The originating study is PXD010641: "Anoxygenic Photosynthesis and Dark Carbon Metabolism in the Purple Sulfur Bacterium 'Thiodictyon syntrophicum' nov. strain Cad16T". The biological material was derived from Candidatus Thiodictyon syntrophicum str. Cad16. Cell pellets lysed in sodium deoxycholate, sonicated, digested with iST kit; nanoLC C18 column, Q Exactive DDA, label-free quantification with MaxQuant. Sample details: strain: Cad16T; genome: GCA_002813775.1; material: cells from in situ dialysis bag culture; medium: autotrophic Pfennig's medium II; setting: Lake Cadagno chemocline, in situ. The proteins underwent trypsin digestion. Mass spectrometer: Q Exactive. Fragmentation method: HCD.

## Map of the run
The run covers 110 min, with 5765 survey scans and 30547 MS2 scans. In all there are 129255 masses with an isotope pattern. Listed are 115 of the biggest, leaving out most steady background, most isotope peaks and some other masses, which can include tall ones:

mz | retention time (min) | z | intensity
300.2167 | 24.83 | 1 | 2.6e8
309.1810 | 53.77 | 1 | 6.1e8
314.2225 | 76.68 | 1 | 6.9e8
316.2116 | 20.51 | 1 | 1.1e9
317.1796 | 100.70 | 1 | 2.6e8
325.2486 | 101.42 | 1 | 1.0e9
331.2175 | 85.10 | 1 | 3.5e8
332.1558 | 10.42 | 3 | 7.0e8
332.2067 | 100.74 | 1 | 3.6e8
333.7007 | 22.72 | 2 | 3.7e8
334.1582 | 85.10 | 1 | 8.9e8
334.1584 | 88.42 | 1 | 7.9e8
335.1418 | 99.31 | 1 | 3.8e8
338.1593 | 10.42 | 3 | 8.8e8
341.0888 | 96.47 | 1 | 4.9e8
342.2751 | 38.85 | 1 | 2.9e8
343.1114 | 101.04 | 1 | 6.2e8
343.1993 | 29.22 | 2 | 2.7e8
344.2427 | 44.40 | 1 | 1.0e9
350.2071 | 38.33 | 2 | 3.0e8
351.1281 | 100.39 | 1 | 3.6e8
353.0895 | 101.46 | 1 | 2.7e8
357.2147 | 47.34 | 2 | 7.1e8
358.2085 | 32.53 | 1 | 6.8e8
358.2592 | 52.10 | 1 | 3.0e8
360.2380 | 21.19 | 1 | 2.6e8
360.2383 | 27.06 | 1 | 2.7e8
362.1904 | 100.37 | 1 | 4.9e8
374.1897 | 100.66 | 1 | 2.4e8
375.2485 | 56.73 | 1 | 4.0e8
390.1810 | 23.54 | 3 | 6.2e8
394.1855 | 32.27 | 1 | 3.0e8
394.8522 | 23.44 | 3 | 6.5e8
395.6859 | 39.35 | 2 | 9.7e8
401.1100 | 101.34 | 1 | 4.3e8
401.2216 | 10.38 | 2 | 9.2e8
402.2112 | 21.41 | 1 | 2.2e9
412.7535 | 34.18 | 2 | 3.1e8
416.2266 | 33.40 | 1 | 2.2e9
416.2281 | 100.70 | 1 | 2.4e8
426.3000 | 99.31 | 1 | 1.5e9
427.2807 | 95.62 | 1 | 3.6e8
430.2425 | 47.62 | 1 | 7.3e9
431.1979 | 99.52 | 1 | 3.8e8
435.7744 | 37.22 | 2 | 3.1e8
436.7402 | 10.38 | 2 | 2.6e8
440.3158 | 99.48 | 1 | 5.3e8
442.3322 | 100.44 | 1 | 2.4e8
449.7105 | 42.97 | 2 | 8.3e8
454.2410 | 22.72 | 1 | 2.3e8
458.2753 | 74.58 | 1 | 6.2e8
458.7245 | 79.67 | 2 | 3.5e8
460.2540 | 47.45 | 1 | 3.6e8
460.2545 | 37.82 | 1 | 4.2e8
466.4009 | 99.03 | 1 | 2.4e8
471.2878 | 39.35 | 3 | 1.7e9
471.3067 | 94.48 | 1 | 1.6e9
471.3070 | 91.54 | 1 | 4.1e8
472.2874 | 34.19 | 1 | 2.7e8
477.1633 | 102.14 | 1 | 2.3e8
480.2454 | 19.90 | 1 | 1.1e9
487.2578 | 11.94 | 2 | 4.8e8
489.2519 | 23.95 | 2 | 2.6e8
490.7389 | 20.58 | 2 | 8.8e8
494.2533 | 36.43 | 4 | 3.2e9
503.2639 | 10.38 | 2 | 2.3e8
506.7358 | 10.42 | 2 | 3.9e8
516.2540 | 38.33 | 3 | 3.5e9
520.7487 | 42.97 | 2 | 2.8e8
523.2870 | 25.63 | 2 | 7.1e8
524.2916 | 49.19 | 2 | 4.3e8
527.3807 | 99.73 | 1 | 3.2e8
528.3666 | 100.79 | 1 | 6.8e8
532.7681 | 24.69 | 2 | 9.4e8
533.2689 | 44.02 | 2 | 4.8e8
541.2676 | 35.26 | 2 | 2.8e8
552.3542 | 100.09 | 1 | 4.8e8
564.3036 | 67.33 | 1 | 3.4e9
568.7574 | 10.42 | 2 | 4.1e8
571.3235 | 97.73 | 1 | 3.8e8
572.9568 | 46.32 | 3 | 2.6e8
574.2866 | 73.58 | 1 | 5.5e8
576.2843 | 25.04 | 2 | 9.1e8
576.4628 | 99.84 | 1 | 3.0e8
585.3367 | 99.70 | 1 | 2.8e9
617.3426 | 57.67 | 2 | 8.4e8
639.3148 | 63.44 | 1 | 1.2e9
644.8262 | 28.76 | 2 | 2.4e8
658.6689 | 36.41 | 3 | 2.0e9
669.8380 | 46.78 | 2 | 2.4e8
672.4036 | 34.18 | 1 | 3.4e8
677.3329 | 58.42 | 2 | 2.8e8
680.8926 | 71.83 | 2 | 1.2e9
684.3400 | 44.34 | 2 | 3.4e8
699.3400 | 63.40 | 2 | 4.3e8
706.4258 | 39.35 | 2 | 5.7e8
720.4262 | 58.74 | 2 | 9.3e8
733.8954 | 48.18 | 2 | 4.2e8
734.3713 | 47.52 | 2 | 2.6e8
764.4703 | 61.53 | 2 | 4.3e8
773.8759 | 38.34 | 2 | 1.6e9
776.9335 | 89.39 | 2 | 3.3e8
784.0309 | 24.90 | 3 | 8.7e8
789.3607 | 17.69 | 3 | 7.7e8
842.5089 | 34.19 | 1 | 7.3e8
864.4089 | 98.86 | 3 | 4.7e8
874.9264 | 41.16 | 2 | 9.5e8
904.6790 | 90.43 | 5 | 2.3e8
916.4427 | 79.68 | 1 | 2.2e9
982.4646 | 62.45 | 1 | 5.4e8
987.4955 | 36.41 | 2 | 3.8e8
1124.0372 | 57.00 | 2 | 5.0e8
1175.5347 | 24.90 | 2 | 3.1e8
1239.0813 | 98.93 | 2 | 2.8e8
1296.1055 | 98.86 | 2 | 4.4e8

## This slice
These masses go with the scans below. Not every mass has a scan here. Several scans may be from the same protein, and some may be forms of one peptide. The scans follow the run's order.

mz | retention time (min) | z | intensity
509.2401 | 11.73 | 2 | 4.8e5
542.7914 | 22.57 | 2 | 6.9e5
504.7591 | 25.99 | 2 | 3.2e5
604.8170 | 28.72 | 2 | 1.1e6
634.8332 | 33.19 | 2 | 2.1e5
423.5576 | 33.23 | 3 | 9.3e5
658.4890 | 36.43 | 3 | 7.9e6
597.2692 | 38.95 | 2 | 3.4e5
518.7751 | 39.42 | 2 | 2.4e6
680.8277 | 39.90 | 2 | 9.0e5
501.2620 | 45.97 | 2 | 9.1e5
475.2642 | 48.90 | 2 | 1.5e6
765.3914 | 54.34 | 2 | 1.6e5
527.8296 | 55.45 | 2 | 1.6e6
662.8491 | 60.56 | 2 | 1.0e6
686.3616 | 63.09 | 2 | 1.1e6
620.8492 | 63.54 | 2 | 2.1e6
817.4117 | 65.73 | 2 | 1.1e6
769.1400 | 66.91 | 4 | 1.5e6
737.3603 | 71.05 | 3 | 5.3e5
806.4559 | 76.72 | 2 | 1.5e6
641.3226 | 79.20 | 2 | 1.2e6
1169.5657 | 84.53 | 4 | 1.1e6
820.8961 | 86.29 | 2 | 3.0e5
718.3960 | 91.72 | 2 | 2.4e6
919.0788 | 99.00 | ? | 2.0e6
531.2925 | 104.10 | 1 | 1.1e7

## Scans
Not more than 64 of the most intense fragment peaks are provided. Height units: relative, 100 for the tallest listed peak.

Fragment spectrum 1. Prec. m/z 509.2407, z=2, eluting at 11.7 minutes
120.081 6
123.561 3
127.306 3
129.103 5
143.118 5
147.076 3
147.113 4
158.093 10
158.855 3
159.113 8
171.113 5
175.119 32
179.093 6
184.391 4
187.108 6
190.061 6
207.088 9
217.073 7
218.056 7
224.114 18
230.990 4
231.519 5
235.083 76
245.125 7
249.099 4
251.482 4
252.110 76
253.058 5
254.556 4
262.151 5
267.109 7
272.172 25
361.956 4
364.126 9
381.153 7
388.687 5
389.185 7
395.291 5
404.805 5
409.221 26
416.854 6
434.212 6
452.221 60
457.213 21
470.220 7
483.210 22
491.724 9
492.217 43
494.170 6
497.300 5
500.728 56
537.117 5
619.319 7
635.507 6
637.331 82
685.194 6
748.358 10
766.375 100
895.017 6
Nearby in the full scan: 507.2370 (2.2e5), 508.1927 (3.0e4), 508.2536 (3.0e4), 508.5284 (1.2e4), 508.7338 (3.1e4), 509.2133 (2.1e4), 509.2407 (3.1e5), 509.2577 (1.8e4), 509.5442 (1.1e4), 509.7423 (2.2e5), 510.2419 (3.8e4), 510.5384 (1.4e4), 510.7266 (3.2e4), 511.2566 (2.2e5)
Candidate sequences:
1) NHEEVFSR (confidence 0.99)
Peak identities:
175.119 → y1
262.151 → y2
409.221 → y3
637.331 → y5
766.375 → y6
452.221 → y7^2+
252.110 → b2
381.153 → b3
158.093 → y1-NH3
245.125 → y2-NH3
619.319 → y5-H2O
748.358 → y6-H2O
235.083 → b2-NH3
364.126 → b3-NH3
224.114 → a2
500.728 → prec-NH3^2+
249.099 → int. HE-H2O
267.109 → int. HE
120.081 → imm. F

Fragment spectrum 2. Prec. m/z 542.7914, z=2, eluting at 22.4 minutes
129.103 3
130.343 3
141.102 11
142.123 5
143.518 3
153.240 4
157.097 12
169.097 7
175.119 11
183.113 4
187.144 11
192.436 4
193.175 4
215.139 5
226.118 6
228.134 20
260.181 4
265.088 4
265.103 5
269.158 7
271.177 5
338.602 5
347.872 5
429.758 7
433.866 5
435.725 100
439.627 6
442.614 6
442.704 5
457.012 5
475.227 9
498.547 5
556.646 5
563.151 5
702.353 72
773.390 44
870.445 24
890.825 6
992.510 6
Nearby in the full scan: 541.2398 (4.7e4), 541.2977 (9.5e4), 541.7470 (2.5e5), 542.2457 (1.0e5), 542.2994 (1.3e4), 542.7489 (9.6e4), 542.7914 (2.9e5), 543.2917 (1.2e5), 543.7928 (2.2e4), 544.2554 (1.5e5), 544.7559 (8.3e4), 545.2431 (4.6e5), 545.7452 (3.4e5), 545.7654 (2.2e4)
Candidate sequences:
1) LTPAGAVNGER (confidence 0.99)
Peak identities:
175.119 → y1
475.227 → y4
702.353 → y7
773.390 → y8
870.445 → y9
435.725 → y9^2+
215.139 → b2
187.144 → a2
141.102 → int. PA-CO
169.097 → int. PA
226.118 → int. PAG
228.134 → int. GAV

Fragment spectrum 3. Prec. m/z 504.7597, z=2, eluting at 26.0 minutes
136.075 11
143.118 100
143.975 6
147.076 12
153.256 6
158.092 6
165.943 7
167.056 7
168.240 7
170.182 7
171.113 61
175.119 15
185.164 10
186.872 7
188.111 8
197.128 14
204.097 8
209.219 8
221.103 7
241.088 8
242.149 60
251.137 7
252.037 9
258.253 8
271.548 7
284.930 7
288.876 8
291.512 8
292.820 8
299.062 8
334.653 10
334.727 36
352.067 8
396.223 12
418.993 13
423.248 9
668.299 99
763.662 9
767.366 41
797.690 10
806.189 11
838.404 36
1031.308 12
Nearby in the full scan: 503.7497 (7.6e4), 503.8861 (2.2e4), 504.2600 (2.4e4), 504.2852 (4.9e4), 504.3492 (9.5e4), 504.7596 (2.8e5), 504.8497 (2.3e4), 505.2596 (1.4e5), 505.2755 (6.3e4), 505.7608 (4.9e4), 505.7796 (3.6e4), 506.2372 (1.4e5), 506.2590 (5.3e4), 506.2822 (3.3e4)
Candidate sequences:
1) GIAVYENSR (confidence 0.99)
Peak identities:
175.119 → y1
668.299 → y5
334.653 → y5^2+
767.366 → y6
838.404 → y7
171.113 → b2
242.149 → b3
158.092 → y1-NH3
143.118 → a2
136.075 → imm. Y

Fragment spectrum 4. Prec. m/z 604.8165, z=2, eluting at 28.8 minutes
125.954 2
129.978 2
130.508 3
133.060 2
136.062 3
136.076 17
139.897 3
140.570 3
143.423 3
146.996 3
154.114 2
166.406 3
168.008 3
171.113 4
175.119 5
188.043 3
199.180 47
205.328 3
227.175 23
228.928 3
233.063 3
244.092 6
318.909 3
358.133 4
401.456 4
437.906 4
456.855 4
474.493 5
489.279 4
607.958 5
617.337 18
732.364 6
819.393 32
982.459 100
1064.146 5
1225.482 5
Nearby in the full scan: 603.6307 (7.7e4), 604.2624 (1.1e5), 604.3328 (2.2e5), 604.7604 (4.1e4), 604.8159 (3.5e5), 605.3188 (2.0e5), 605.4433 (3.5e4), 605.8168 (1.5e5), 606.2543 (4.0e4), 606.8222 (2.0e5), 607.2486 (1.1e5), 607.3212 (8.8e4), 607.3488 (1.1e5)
Candidate sequences:
1) IIYSDQSVQR (confidence 0.99)
Peak identities:
175.119 → y1
489.279 → y4
617.337 → y5
732.364 → y6
819.393 → y7
982.459 → y8
227.175 → b2
199.180 → a2
244.092 → int. DQ
136.076 → imm. Y

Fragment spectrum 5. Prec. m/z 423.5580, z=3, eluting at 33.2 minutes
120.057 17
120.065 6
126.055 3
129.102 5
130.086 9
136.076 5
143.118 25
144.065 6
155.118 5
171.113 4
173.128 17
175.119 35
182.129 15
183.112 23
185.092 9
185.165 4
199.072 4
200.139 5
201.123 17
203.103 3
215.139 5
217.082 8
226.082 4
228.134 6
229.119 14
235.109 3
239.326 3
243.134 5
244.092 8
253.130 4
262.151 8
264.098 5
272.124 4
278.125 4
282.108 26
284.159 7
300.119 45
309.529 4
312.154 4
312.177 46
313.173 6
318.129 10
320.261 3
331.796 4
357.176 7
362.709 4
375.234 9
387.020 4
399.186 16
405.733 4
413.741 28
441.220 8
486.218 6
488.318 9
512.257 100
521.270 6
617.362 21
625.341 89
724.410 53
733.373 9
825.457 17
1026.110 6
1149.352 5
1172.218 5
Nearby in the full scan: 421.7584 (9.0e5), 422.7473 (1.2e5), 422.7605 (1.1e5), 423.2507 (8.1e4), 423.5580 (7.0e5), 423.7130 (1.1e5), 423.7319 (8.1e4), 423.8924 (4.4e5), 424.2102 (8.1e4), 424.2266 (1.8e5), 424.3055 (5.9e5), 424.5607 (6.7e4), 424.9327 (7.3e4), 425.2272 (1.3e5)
Candidate sequences:
1) GGIDTTVIAEHR (confidence 0.99)
Peak identities:
175.119 → y1
312.177 → y2
441.220 → y3
512.257 → y4
625.341 → y5
313.173 → y5^2+
724.410 → y6
362.709 → y6^2+
825.457 → y7
521.270 → y9^2+
228.134 → b3
200.139 → a3
143.118 → int. GI-CO
171.113 → int. GI
173.128 → int. TV-CO
183.112 → int. TV-H2O
185.092 → int. TT-H2O
199.072 → int. DT-H2O
201.123 → int. TV
203.103 → int. TT
217.082 → int. DT
229.119 → int. ID
300.119 → int. DTT-H2O
318.129 → int. DTT

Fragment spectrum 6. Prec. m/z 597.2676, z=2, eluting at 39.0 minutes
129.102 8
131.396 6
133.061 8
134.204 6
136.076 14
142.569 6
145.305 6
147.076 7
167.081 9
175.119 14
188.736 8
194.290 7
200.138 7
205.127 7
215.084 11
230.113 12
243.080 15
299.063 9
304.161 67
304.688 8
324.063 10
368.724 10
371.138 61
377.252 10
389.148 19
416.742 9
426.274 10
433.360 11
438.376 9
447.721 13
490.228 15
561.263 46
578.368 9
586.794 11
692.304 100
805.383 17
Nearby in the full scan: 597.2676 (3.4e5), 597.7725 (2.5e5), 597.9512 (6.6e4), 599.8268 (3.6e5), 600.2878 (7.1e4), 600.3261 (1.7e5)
Candidate sequences:
1) EMQIMAADER (confidence 0.99)
Peak identities:
175.119 → y1
304.161 → y2
490.228 → y4
561.263 → y5
692.304 → y6
805.383 → y7
389.148 → b3
243.080 → b2-H2O
371.138 → b3-H2O

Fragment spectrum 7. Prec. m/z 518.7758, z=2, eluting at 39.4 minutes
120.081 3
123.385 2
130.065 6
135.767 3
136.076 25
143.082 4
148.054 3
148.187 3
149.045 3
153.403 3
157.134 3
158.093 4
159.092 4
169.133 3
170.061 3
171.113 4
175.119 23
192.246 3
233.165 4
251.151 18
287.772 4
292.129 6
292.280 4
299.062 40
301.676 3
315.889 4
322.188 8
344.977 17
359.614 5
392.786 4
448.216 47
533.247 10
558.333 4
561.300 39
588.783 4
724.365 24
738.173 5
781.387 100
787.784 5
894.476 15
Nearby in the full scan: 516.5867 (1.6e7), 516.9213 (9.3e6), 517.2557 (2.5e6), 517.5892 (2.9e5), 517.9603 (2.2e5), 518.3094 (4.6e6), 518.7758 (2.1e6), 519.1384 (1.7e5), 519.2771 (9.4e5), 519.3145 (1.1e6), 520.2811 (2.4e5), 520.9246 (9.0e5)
Candidate sequences:
1) AAIGYLGTDR (confidence 0.99)
Peak identities:
175.119 → y1
448.216 → y4
561.300 → y5
724.365 → y6
781.387 → y7
894.476 → y8
143.082 → b2
158.093 → y1-NH3
171.113 → int. IG
136.076 → imm. Y

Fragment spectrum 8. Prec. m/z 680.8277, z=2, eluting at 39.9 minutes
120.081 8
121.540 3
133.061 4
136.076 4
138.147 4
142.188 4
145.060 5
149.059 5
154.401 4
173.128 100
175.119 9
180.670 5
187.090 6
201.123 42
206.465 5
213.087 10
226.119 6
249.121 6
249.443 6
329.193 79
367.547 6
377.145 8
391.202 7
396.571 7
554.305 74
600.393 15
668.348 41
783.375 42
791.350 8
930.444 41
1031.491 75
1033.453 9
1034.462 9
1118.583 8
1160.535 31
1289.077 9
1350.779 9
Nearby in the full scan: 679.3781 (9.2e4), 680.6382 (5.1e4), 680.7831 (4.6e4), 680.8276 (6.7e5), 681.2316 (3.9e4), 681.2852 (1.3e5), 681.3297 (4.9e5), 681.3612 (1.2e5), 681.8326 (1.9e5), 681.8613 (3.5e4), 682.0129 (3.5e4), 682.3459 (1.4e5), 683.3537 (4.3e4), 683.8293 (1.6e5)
Candidate sequences:
1) SLETFDNPQPGR (confidence 0.99)
Peak identities:
175.119 → y1
329.193 → y3
554.305 → y5
668.348 → y6
783.375 → y7
930.444 → y8
1031.491 → y9
1160.535 → y10
201.123 → b2
173.128 → a2
226.119 → int. PQ
249.121 → int. TF
377.145 → int. FDN
120.081 → imm. F

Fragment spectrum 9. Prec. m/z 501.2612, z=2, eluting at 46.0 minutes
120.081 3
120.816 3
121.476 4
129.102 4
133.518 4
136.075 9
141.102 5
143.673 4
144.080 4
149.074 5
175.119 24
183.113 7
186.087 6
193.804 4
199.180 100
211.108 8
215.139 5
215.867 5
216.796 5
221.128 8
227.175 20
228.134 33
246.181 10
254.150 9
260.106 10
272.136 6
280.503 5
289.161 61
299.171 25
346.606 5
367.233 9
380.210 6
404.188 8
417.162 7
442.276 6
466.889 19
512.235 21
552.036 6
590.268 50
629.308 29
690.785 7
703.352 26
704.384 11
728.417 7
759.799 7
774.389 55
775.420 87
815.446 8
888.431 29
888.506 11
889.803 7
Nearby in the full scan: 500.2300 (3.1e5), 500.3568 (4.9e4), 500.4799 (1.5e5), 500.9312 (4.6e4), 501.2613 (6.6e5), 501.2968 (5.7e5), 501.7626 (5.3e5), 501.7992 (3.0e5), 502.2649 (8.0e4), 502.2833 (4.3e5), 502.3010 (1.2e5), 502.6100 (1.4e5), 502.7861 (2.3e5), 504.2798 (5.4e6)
Candidate sequences:
1) INALWDNR (confidence 0.99)
Peak identities:
175.119 → y1
289.161 → y2
404.188 → y3
590.268 → y4
703.352 → y5
774.389 → y6
888.431 → y7
228.134 → b2
299.171 → b3
272.136 → y2-NH3
211.108 → b2-NH3

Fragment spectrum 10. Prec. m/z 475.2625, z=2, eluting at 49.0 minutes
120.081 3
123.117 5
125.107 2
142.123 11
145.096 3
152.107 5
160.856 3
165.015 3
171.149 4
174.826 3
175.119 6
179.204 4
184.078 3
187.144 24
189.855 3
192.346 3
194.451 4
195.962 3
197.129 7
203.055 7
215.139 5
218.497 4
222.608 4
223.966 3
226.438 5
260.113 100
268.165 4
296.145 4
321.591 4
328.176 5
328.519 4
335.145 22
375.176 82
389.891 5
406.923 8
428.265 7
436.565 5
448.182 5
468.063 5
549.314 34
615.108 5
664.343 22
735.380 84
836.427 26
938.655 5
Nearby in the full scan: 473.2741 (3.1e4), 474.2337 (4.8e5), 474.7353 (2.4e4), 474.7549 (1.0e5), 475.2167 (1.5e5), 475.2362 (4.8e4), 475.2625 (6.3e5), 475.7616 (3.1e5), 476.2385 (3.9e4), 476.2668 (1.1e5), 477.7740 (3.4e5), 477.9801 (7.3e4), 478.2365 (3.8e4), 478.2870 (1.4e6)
Candidate sequences:
1) LTADFNLR (confidence 0.85)
Peak identities:
175.119 → y1
549.314 → y4
664.343 → y5
735.380 → y6
836.427 → y7
215.139 → b2
197.129 → b2-H2O
268.165 → b3-H2O
187.144 → a2
448.182 → int. ADFN
120.081 → imm. F

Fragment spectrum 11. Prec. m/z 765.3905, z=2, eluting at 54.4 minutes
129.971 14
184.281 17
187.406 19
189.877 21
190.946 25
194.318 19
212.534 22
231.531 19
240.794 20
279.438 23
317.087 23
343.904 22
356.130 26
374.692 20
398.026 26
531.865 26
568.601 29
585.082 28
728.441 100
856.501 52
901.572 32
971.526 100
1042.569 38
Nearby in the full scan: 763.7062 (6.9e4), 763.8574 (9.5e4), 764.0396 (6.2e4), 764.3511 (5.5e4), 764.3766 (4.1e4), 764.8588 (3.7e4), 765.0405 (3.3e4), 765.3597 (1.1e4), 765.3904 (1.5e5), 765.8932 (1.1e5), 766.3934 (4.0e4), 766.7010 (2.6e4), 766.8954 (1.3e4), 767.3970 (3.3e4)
Candidate sequences:
1) VEAGMADGAGAIQLAR (confidence 0.90)
Peak identities:
728.441 → y7
856.501 → y9
971.526 → y10
1042.569 → y11

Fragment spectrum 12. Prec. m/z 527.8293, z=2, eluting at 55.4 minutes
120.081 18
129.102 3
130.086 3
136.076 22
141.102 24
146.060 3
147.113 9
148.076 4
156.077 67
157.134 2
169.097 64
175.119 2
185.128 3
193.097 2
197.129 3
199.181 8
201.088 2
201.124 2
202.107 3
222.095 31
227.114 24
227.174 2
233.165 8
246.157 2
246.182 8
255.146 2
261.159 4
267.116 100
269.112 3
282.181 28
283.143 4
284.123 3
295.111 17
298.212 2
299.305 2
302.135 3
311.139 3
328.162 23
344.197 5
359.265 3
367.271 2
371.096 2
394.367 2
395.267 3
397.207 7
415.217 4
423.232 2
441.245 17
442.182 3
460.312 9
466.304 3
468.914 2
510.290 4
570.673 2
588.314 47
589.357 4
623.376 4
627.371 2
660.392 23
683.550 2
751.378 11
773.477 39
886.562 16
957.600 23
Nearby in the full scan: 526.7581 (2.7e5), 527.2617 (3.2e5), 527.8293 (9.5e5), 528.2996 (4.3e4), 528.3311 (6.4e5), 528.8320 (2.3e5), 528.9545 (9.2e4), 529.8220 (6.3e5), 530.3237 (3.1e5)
Candidate sequences:
1) PAIIAETLVK (confidence 0.99)
Peak identities:
147.113 → y1
246.182 → y2
359.265 → y3
460.312 → y4
589.357 → y5
660.392 → y6
773.477 → y7
886.562 → y8
957.600 → y9
169.097 → b2
282.181 → b3
395.267 → b4
466.304 → b5
129.102 → y1-H2O
130.086 → y1-NH3
141.102 → a2
367.271 → a4
284.123 → int. AET-H2O
298.212 → int. AII
302.135 → int. AET
415.217 → int. IAET

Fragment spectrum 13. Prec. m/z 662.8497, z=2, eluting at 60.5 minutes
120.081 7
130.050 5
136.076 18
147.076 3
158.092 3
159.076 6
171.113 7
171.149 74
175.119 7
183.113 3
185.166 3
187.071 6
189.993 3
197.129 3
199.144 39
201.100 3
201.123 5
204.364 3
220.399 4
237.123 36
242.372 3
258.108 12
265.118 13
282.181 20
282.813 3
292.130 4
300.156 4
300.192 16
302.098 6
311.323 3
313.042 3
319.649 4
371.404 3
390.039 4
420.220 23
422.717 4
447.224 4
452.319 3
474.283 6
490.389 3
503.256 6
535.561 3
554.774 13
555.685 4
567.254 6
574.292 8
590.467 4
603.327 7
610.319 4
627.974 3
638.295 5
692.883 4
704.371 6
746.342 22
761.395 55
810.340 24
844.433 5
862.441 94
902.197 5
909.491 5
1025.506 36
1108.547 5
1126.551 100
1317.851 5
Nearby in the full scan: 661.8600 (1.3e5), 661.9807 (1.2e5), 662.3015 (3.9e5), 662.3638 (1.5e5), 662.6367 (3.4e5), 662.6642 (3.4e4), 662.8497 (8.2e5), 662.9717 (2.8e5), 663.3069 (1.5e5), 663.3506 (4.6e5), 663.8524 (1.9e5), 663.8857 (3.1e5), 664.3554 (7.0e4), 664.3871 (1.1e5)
Candidate sequences:
1) VVTYTGTEWLR (confidence 0.99)
Peak identities:
175.119 → y1
474.283 → y3
603.327 → y4
704.371 → y5
761.395 → y6
862.441 → y7
1025.506 → y8
1126.551 → y9
199.144 → b2
300.192 → b3
158.092 → y1-NH3
844.433 → y7-H2O
422.717 → y7-H2O^2+
1108.547 → y9-H2O
554.774 → y9-H2O^2+
282.181 → b3-H2O
171.149 → a2
159.076 → int. TG
183.113 → int. VT-H2O
201.123 → int. VT
237.123 → int. TY-CO
265.118 → int. TY
136.076 → imm. Y
Further peaks fit a co-eluting peptide: LGEAYQVADDLGDAM[Oxidation]ASSR/3 at m/z 662.30, with b2 171.113, b3 300.156, y4 420.220, y5 567.254, y6 638.295, y8 810.340

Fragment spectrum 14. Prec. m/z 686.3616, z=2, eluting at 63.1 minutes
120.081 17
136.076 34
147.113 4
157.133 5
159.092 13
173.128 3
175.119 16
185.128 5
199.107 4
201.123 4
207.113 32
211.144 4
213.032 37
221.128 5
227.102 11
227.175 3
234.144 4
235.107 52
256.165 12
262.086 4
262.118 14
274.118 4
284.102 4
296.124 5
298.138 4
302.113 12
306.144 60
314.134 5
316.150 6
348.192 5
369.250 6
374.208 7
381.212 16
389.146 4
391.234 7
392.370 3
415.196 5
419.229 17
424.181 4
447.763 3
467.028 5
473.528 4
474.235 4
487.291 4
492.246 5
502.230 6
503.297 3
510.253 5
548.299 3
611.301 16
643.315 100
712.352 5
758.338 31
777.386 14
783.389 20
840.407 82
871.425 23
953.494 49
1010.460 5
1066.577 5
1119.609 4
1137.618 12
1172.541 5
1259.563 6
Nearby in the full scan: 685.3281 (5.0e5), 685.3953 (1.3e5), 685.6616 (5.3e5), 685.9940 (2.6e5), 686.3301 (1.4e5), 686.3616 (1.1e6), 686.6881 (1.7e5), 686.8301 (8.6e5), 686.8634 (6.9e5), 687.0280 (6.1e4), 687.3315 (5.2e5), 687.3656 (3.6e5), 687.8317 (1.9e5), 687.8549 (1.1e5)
Candidate sequences:
1) YAALLGATTEFSK (confidence 0.99)
Peak identities:
147.113 → y1
234.144 → y2
381.212 → y3
510.253 → y4
611.301 → y5
712.352 → y6
783.389 → y7
840.407 → y8
953.494 → y9
1066.577 → y10
1137.618 → y11
235.107 → b2
306.144 → b3
419.229 → b4
492.246 → y4-H2O
1119.609 → y11-H2O
207.113 → a2
391.234 → a4
157.133 → int. AL-CO
185.128 → int. AL
227.175 → int. LL
256.165 → int. AAL
369.250 → int. AALL
120.081 → imm. F
136.076 → imm. Y

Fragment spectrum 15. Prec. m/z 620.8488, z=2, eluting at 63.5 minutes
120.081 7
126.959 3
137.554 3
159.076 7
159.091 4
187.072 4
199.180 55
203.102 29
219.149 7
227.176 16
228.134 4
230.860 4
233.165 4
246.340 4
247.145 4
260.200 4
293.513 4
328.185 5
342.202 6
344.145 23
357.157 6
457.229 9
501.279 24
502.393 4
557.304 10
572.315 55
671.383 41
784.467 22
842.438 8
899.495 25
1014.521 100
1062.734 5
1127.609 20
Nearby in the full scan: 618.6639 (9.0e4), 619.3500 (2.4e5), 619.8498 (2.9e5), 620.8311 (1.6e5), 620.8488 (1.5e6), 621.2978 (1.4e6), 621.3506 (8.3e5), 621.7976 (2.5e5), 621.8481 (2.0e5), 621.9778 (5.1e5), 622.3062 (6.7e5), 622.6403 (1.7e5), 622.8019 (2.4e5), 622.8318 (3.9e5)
Candidate sequences:
1) ILDDLVAATGPR (confidence 0.99)
Peak identities:
501.279 → y5
572.315 → y6
671.383 → y7
784.467 → y8
899.495 → y9
1014.521 → y10
1127.609 → y11
227.176 → b2
342.202 → b3
457.229 → b4
199.180 → a2
159.076 → int. TG
328.185 → int. DLV
344.145 → int. LDD

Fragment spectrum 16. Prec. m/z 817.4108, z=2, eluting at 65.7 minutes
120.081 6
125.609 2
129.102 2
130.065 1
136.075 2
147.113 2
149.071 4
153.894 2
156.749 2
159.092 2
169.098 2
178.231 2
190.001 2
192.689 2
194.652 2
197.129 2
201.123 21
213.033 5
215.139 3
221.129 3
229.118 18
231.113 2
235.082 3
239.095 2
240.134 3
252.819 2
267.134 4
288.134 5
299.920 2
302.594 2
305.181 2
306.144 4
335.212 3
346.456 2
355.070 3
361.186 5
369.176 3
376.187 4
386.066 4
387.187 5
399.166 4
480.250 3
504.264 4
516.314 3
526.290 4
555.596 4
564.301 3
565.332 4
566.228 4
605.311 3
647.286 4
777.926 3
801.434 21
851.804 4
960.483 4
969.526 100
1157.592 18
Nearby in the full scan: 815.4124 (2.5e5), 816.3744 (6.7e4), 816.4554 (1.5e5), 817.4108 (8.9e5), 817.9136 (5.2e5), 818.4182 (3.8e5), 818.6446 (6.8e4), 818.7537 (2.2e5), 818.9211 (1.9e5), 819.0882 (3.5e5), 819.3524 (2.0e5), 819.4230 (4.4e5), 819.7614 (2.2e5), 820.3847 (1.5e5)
Candidate sequences:
1) VEFTGMPAPVTVEEK (confidence 0.99)
Peak identities:
147.113 → y1
504.264 → y4
605.311 → y5
801.434 → y7
969.526 → y9
1157.592 → y11
229.118 → b2
376.187 → b3
129.102 → y1-H2O
387.187 → y3-H2O
647.286 → b6-H2O
201.123 → a2
169.098 → int. PA
197.129 → int. PV
288.134 → int. FTG-H2O
306.144 → int. FTG
526.290 → int. PVTVE
565.332 → int. PAPVTV
120.081 → imm. F

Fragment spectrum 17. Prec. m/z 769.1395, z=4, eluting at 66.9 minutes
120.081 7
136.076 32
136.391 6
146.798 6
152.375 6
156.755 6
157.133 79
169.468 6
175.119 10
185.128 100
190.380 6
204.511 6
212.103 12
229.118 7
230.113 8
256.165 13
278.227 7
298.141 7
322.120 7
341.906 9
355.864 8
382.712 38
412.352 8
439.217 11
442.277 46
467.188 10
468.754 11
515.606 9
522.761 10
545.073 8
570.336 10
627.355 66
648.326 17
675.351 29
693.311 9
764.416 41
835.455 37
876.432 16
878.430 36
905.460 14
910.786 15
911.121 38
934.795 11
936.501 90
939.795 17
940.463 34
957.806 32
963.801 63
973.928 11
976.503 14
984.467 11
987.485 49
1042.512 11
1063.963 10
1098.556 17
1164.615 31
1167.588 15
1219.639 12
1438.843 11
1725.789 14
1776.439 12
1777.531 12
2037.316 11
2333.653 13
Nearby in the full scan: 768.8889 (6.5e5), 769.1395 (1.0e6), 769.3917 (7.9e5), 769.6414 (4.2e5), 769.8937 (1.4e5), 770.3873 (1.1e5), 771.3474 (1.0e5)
Candidate sequences:
1) IAASPNWHLVEVYDQNAEVTAHGGAPIGR via the M+1 peak (confidence 0.98)
Peak identities:
175.119 → y1
442.277 → y4
570.336 → y6
627.355 → y7
764.416 → y8
382.712 → y8^2+
835.455 → y9
936.501 → y10
468.754 → y10^2+
1164.615 → y12
675.351 → y14^2+
878.430 → y17^2+
1098.556 → y21^2+
910.786 → y25^3+
939.795 → y26^3+
185.128 → b2
256.165 → b3
439.217 → b8^2+
157.133 → a2
212.103 → int. PN
229.118 → int. VE
230.113 → int. AAS
648.326 → int. PNWHL
136.076 → imm. Y
911.121 → y25^3+ isotope

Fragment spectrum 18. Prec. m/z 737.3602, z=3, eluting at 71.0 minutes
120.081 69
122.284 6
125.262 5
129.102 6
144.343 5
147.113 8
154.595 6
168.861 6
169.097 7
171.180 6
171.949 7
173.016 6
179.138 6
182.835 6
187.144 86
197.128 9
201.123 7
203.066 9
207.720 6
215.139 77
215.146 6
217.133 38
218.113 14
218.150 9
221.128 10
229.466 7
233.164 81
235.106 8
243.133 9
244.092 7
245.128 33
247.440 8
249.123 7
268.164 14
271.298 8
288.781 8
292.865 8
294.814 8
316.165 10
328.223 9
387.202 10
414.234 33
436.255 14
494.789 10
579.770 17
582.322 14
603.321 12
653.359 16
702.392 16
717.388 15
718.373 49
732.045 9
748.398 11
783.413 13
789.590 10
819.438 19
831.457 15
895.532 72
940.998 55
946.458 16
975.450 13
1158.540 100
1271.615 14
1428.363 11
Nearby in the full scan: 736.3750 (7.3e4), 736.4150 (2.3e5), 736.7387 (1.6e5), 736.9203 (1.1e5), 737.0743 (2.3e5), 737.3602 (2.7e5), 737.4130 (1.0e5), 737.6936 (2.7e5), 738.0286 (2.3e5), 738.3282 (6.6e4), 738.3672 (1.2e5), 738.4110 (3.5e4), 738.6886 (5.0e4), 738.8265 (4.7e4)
Candidate sequences:
1) IFSDEVTFLPDNDEGIRDK (confidence 0.90)
Peak identities:
147.113 → y1
717.388 → y6
946.458 → y8
1158.540 → y10
579.770 → y10^2+
1271.615 → y11
975.450 → y17^2+
129.102 → y1-H2O
233.164 → a2
120.081 → imm. F

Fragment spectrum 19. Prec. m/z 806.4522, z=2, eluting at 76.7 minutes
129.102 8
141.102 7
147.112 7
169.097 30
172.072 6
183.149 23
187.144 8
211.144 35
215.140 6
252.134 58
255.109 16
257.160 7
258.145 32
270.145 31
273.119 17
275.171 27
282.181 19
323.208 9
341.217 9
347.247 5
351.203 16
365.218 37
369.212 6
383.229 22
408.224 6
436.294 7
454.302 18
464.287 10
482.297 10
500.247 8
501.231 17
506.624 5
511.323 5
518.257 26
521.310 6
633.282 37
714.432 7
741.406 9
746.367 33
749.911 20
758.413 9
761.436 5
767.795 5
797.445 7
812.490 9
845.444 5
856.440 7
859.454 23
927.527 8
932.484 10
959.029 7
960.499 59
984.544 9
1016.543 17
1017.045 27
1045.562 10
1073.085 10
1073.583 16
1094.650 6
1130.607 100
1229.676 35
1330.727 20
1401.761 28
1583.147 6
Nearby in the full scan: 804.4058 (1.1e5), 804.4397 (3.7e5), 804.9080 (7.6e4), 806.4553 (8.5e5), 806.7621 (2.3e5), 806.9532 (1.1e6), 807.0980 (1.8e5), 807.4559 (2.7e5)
Candidate sequences:
1) LPATVGLTLLDQDQK (confidence 0.99)
Peak identities:
147.112 → y1
275.171 → y2
518.257 → y4
633.282 → y5
746.367 → y6
859.454 → y7
960.499 → y8
1073.583 → y9
1130.607 → y10
1229.676 → y11
1330.727 → y12
1401.761 → y13
749.911 → y14^2+
211.144 → b2
282.181 → b3
383.229 → b4
482.297 → b5
1094.650 → b11
129.102 → y1-H2O
257.160 → y2-H2O
258.145 → y2-NH3
500.247 → y4-H2O
501.231 → y4-NH3
365.218 → b4-H2O
464.287 → b5-H2O
521.310 → b6-H2O
183.149 → a2
454.302 → a5
797.445 → prec-H2O^2+
141.102 → int. PA-CO
169.097 → int. PA
187.144 → int. LT-CO
215.140 → int. LT
252.134 → int. PAT-H2O
270.145 → int. PAT
369.212 → int. PATV

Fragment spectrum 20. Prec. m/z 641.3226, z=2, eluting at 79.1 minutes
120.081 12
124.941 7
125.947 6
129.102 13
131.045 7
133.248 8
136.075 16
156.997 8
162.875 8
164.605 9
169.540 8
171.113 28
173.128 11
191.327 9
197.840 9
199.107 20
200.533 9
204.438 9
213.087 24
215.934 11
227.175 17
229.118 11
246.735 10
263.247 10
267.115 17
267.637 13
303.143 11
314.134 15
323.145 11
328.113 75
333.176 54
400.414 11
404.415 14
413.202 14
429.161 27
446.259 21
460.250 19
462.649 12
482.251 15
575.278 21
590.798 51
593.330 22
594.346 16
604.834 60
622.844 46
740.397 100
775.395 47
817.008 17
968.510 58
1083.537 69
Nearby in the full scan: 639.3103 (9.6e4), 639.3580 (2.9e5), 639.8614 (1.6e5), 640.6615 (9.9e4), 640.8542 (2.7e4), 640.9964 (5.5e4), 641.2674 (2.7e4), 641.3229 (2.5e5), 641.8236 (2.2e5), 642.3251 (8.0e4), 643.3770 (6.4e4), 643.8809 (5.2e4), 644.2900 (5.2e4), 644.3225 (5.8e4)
Candidate sequences:
1) TPDDIFFLGEK (confidence 0.99)
Peak identities:
333.176 → y3
446.259 → y4
593.330 → y5
740.397 → y6
968.510 → y8
1083.537 → y9
590.798 → y10^2+
199.107 → b2
314.134 → b3
429.161 → b4
129.102 → y1-H2O
171.113 → a2
213.087 → int. PD
229.118 → int. DI
328.113 → int. PDD
120.081 → imm. F

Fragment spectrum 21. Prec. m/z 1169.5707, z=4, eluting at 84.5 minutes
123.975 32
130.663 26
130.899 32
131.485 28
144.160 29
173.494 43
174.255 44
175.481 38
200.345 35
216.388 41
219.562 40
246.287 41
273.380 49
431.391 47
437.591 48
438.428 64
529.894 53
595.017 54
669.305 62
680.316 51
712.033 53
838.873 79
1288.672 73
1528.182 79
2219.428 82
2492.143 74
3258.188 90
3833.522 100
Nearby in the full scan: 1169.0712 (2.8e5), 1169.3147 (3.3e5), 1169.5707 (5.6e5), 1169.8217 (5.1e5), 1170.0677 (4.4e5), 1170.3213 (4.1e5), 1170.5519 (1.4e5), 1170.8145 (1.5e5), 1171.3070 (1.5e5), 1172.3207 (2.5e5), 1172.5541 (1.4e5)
Candidate sequences: unassigned

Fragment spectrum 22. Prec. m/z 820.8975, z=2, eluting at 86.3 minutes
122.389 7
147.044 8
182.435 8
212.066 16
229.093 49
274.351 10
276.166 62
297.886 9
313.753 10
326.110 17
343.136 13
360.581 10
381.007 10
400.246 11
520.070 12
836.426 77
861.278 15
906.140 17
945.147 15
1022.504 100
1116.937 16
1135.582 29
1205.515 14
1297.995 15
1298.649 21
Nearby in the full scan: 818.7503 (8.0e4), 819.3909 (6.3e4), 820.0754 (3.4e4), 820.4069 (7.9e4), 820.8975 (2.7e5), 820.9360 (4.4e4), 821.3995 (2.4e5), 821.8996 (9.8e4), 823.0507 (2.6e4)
Candidate sequences:
1) NNNYLWAFNLDTR (confidence 0.99)
Peak identities:
276.166 → y2
836.426 → y7
1022.504 → y8
1135.582 → y9
1298.649 → y10
229.093 → b2
343.136 → b3
212.066 → b2-NH3
326.110 → b3-NH3

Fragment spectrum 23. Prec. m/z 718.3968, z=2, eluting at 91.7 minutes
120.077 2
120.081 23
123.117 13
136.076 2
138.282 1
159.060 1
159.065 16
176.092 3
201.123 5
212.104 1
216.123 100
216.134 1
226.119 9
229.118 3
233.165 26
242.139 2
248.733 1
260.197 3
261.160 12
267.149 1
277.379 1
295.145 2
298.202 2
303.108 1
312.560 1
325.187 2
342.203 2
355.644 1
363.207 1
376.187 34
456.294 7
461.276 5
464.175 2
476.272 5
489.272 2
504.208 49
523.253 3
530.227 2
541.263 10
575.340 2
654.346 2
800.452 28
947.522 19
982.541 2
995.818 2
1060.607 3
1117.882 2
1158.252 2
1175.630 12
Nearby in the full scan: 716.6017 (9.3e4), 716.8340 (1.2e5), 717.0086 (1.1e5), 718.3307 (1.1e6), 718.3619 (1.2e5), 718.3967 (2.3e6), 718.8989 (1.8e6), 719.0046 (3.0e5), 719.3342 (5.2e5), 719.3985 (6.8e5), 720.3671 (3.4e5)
Candidate sequences:
1) FLDIFPQVTDIK (confidence 0.99)
Peak identities:
260.197 → y2
476.272 → y4
575.340 → y5
800.452 → y7
947.522 → y8
1060.607 → y9
1175.630 → y10
261.160 → b2
376.187 → b3
489.272 → b4
233.165 → a2
461.276 → a4
325.187 → int. PQV
342.203 → int. LDI
541.263 → int. PQVTD
654.346 → int. PQVTDI
120.081 → imm. F

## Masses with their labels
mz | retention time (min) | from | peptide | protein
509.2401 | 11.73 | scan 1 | NHEEVFSR | ATPase AAA-type core domain-containing protein (A0A2K8UDD1)
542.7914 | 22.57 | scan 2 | LTPAGAVNGER | Alkaline phosphatase (A0A2K8UI65)
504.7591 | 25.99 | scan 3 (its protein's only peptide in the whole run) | GIAVYENSR | DUF302 domain-containing protein (A0A2K8UAX0) (rests on one peptide)
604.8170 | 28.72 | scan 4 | IIYSDQSVQR | ATPase AAA-type core domain-containing protein (A0A2K8UDD1)
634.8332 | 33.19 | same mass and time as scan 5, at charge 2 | GGIDTTVIAEHR | queF
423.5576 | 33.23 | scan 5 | GGIDTTVIAEHR | queF
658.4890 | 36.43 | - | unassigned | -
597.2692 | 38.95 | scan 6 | EMQIMAADER | Alkaline phosphatase (A0A2K8UI65)
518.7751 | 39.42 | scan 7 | AAIGYLGTDR | Alkaline phosphatase (A0A2K8UI65)
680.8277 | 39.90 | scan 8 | SLETFDNPQPGR | queF
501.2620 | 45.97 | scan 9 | INALWDNR | Alkaline phosphatase (A0A2K8UI65)
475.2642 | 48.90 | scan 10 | LTADFNLR | queF
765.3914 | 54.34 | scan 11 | VEAGMADGAGAIQLAR | Alkaline phosphatase (A0A2K8UI65)
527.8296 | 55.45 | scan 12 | PAIIAETLVK | ATPase AAA-type core domain-containing protein (A0A2K8UDD1)
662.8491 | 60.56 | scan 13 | VVTYTGTEWLR | Alkaline phosphatase (A0A2K8UI65)
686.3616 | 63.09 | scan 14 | YAALLGATTEFSK | Alkaline phosphatase (A0A2K8UI65)
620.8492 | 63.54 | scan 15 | ILDDLVAATGPR | queF
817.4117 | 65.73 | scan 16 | VEFTGMPAPVTVEEK | Alkaline phosphatase (A0A2K8UI65)
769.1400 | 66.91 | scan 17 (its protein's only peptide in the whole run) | IAASPNWHLVEVYDQNAEVTAHGGAPIGR via the M+1 peak | DUF302 domain-containing protein (A0A2K8UAX0) (rests on one peptide)
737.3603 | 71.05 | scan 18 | IFSDEVTFLPDNDEGIRDK | ATPase AAA-type core domain-containing protein (A0A2K8UDD1)
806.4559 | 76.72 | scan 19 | LPATVGLTLLDQDQK | Alkaline phosphatase (A0A2K8UI65)
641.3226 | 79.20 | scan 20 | TPDDIFFLGEK | ATPase AAA-type core domain-containing protein (A0A2K8UDD1)
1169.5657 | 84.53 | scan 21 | unassigned | -
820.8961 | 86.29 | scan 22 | NNNYLWAFNLDTR | Alkaline phosphatase (A0A2K8UI65)
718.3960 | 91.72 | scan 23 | FLDIFPQVTDIK | ATPase AAA-type core domain-containing protein (A0A2K8UDD1)
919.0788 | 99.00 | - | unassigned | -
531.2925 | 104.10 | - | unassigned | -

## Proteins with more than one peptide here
- Scans 1, 4, 12, 18, 20 and 23: 6 peptides of ATPase AAA-type core domain-containing protein (THSYN_23340, A0A2K8UDD1, Candidatus Thiodictyon). These scans cover residues 84-112, 121-131, 161-170, 209-216 and 221-232 of its 382 residues.
- Scans 2, 6, 7, 9, 11, 13, 14, 16, 19 and 22: 10 peptides of Alkaline phosphatase (THSYN_30685, A0A2K8UI65, Candidatus Thiodictyon). These scans cover residues 31-45, 155-169, 278-287, 321-331, 376-386, 407-419, 439-454, 539-551, 607-614 and 617-626 of its 633 residues.
- Scans 3 and 17: 2 peptides of DUF302 domain-containing protein (THSYN_18240, A0A2K8UAX0, Candidatus Thiodictyon). These scans cover residues 57-85 and 116-124 of its 170 residues.
- Scans 5, 8, 10 and 15: 4 peptides of NADPH-dependent 7-cyano-7-deazaguanine reductase (queF, A0A2K8U1Z0, Candidatus Thiodictyon). These scans cover residues 8-19, 82-93 and 97-116 of its 129 residues.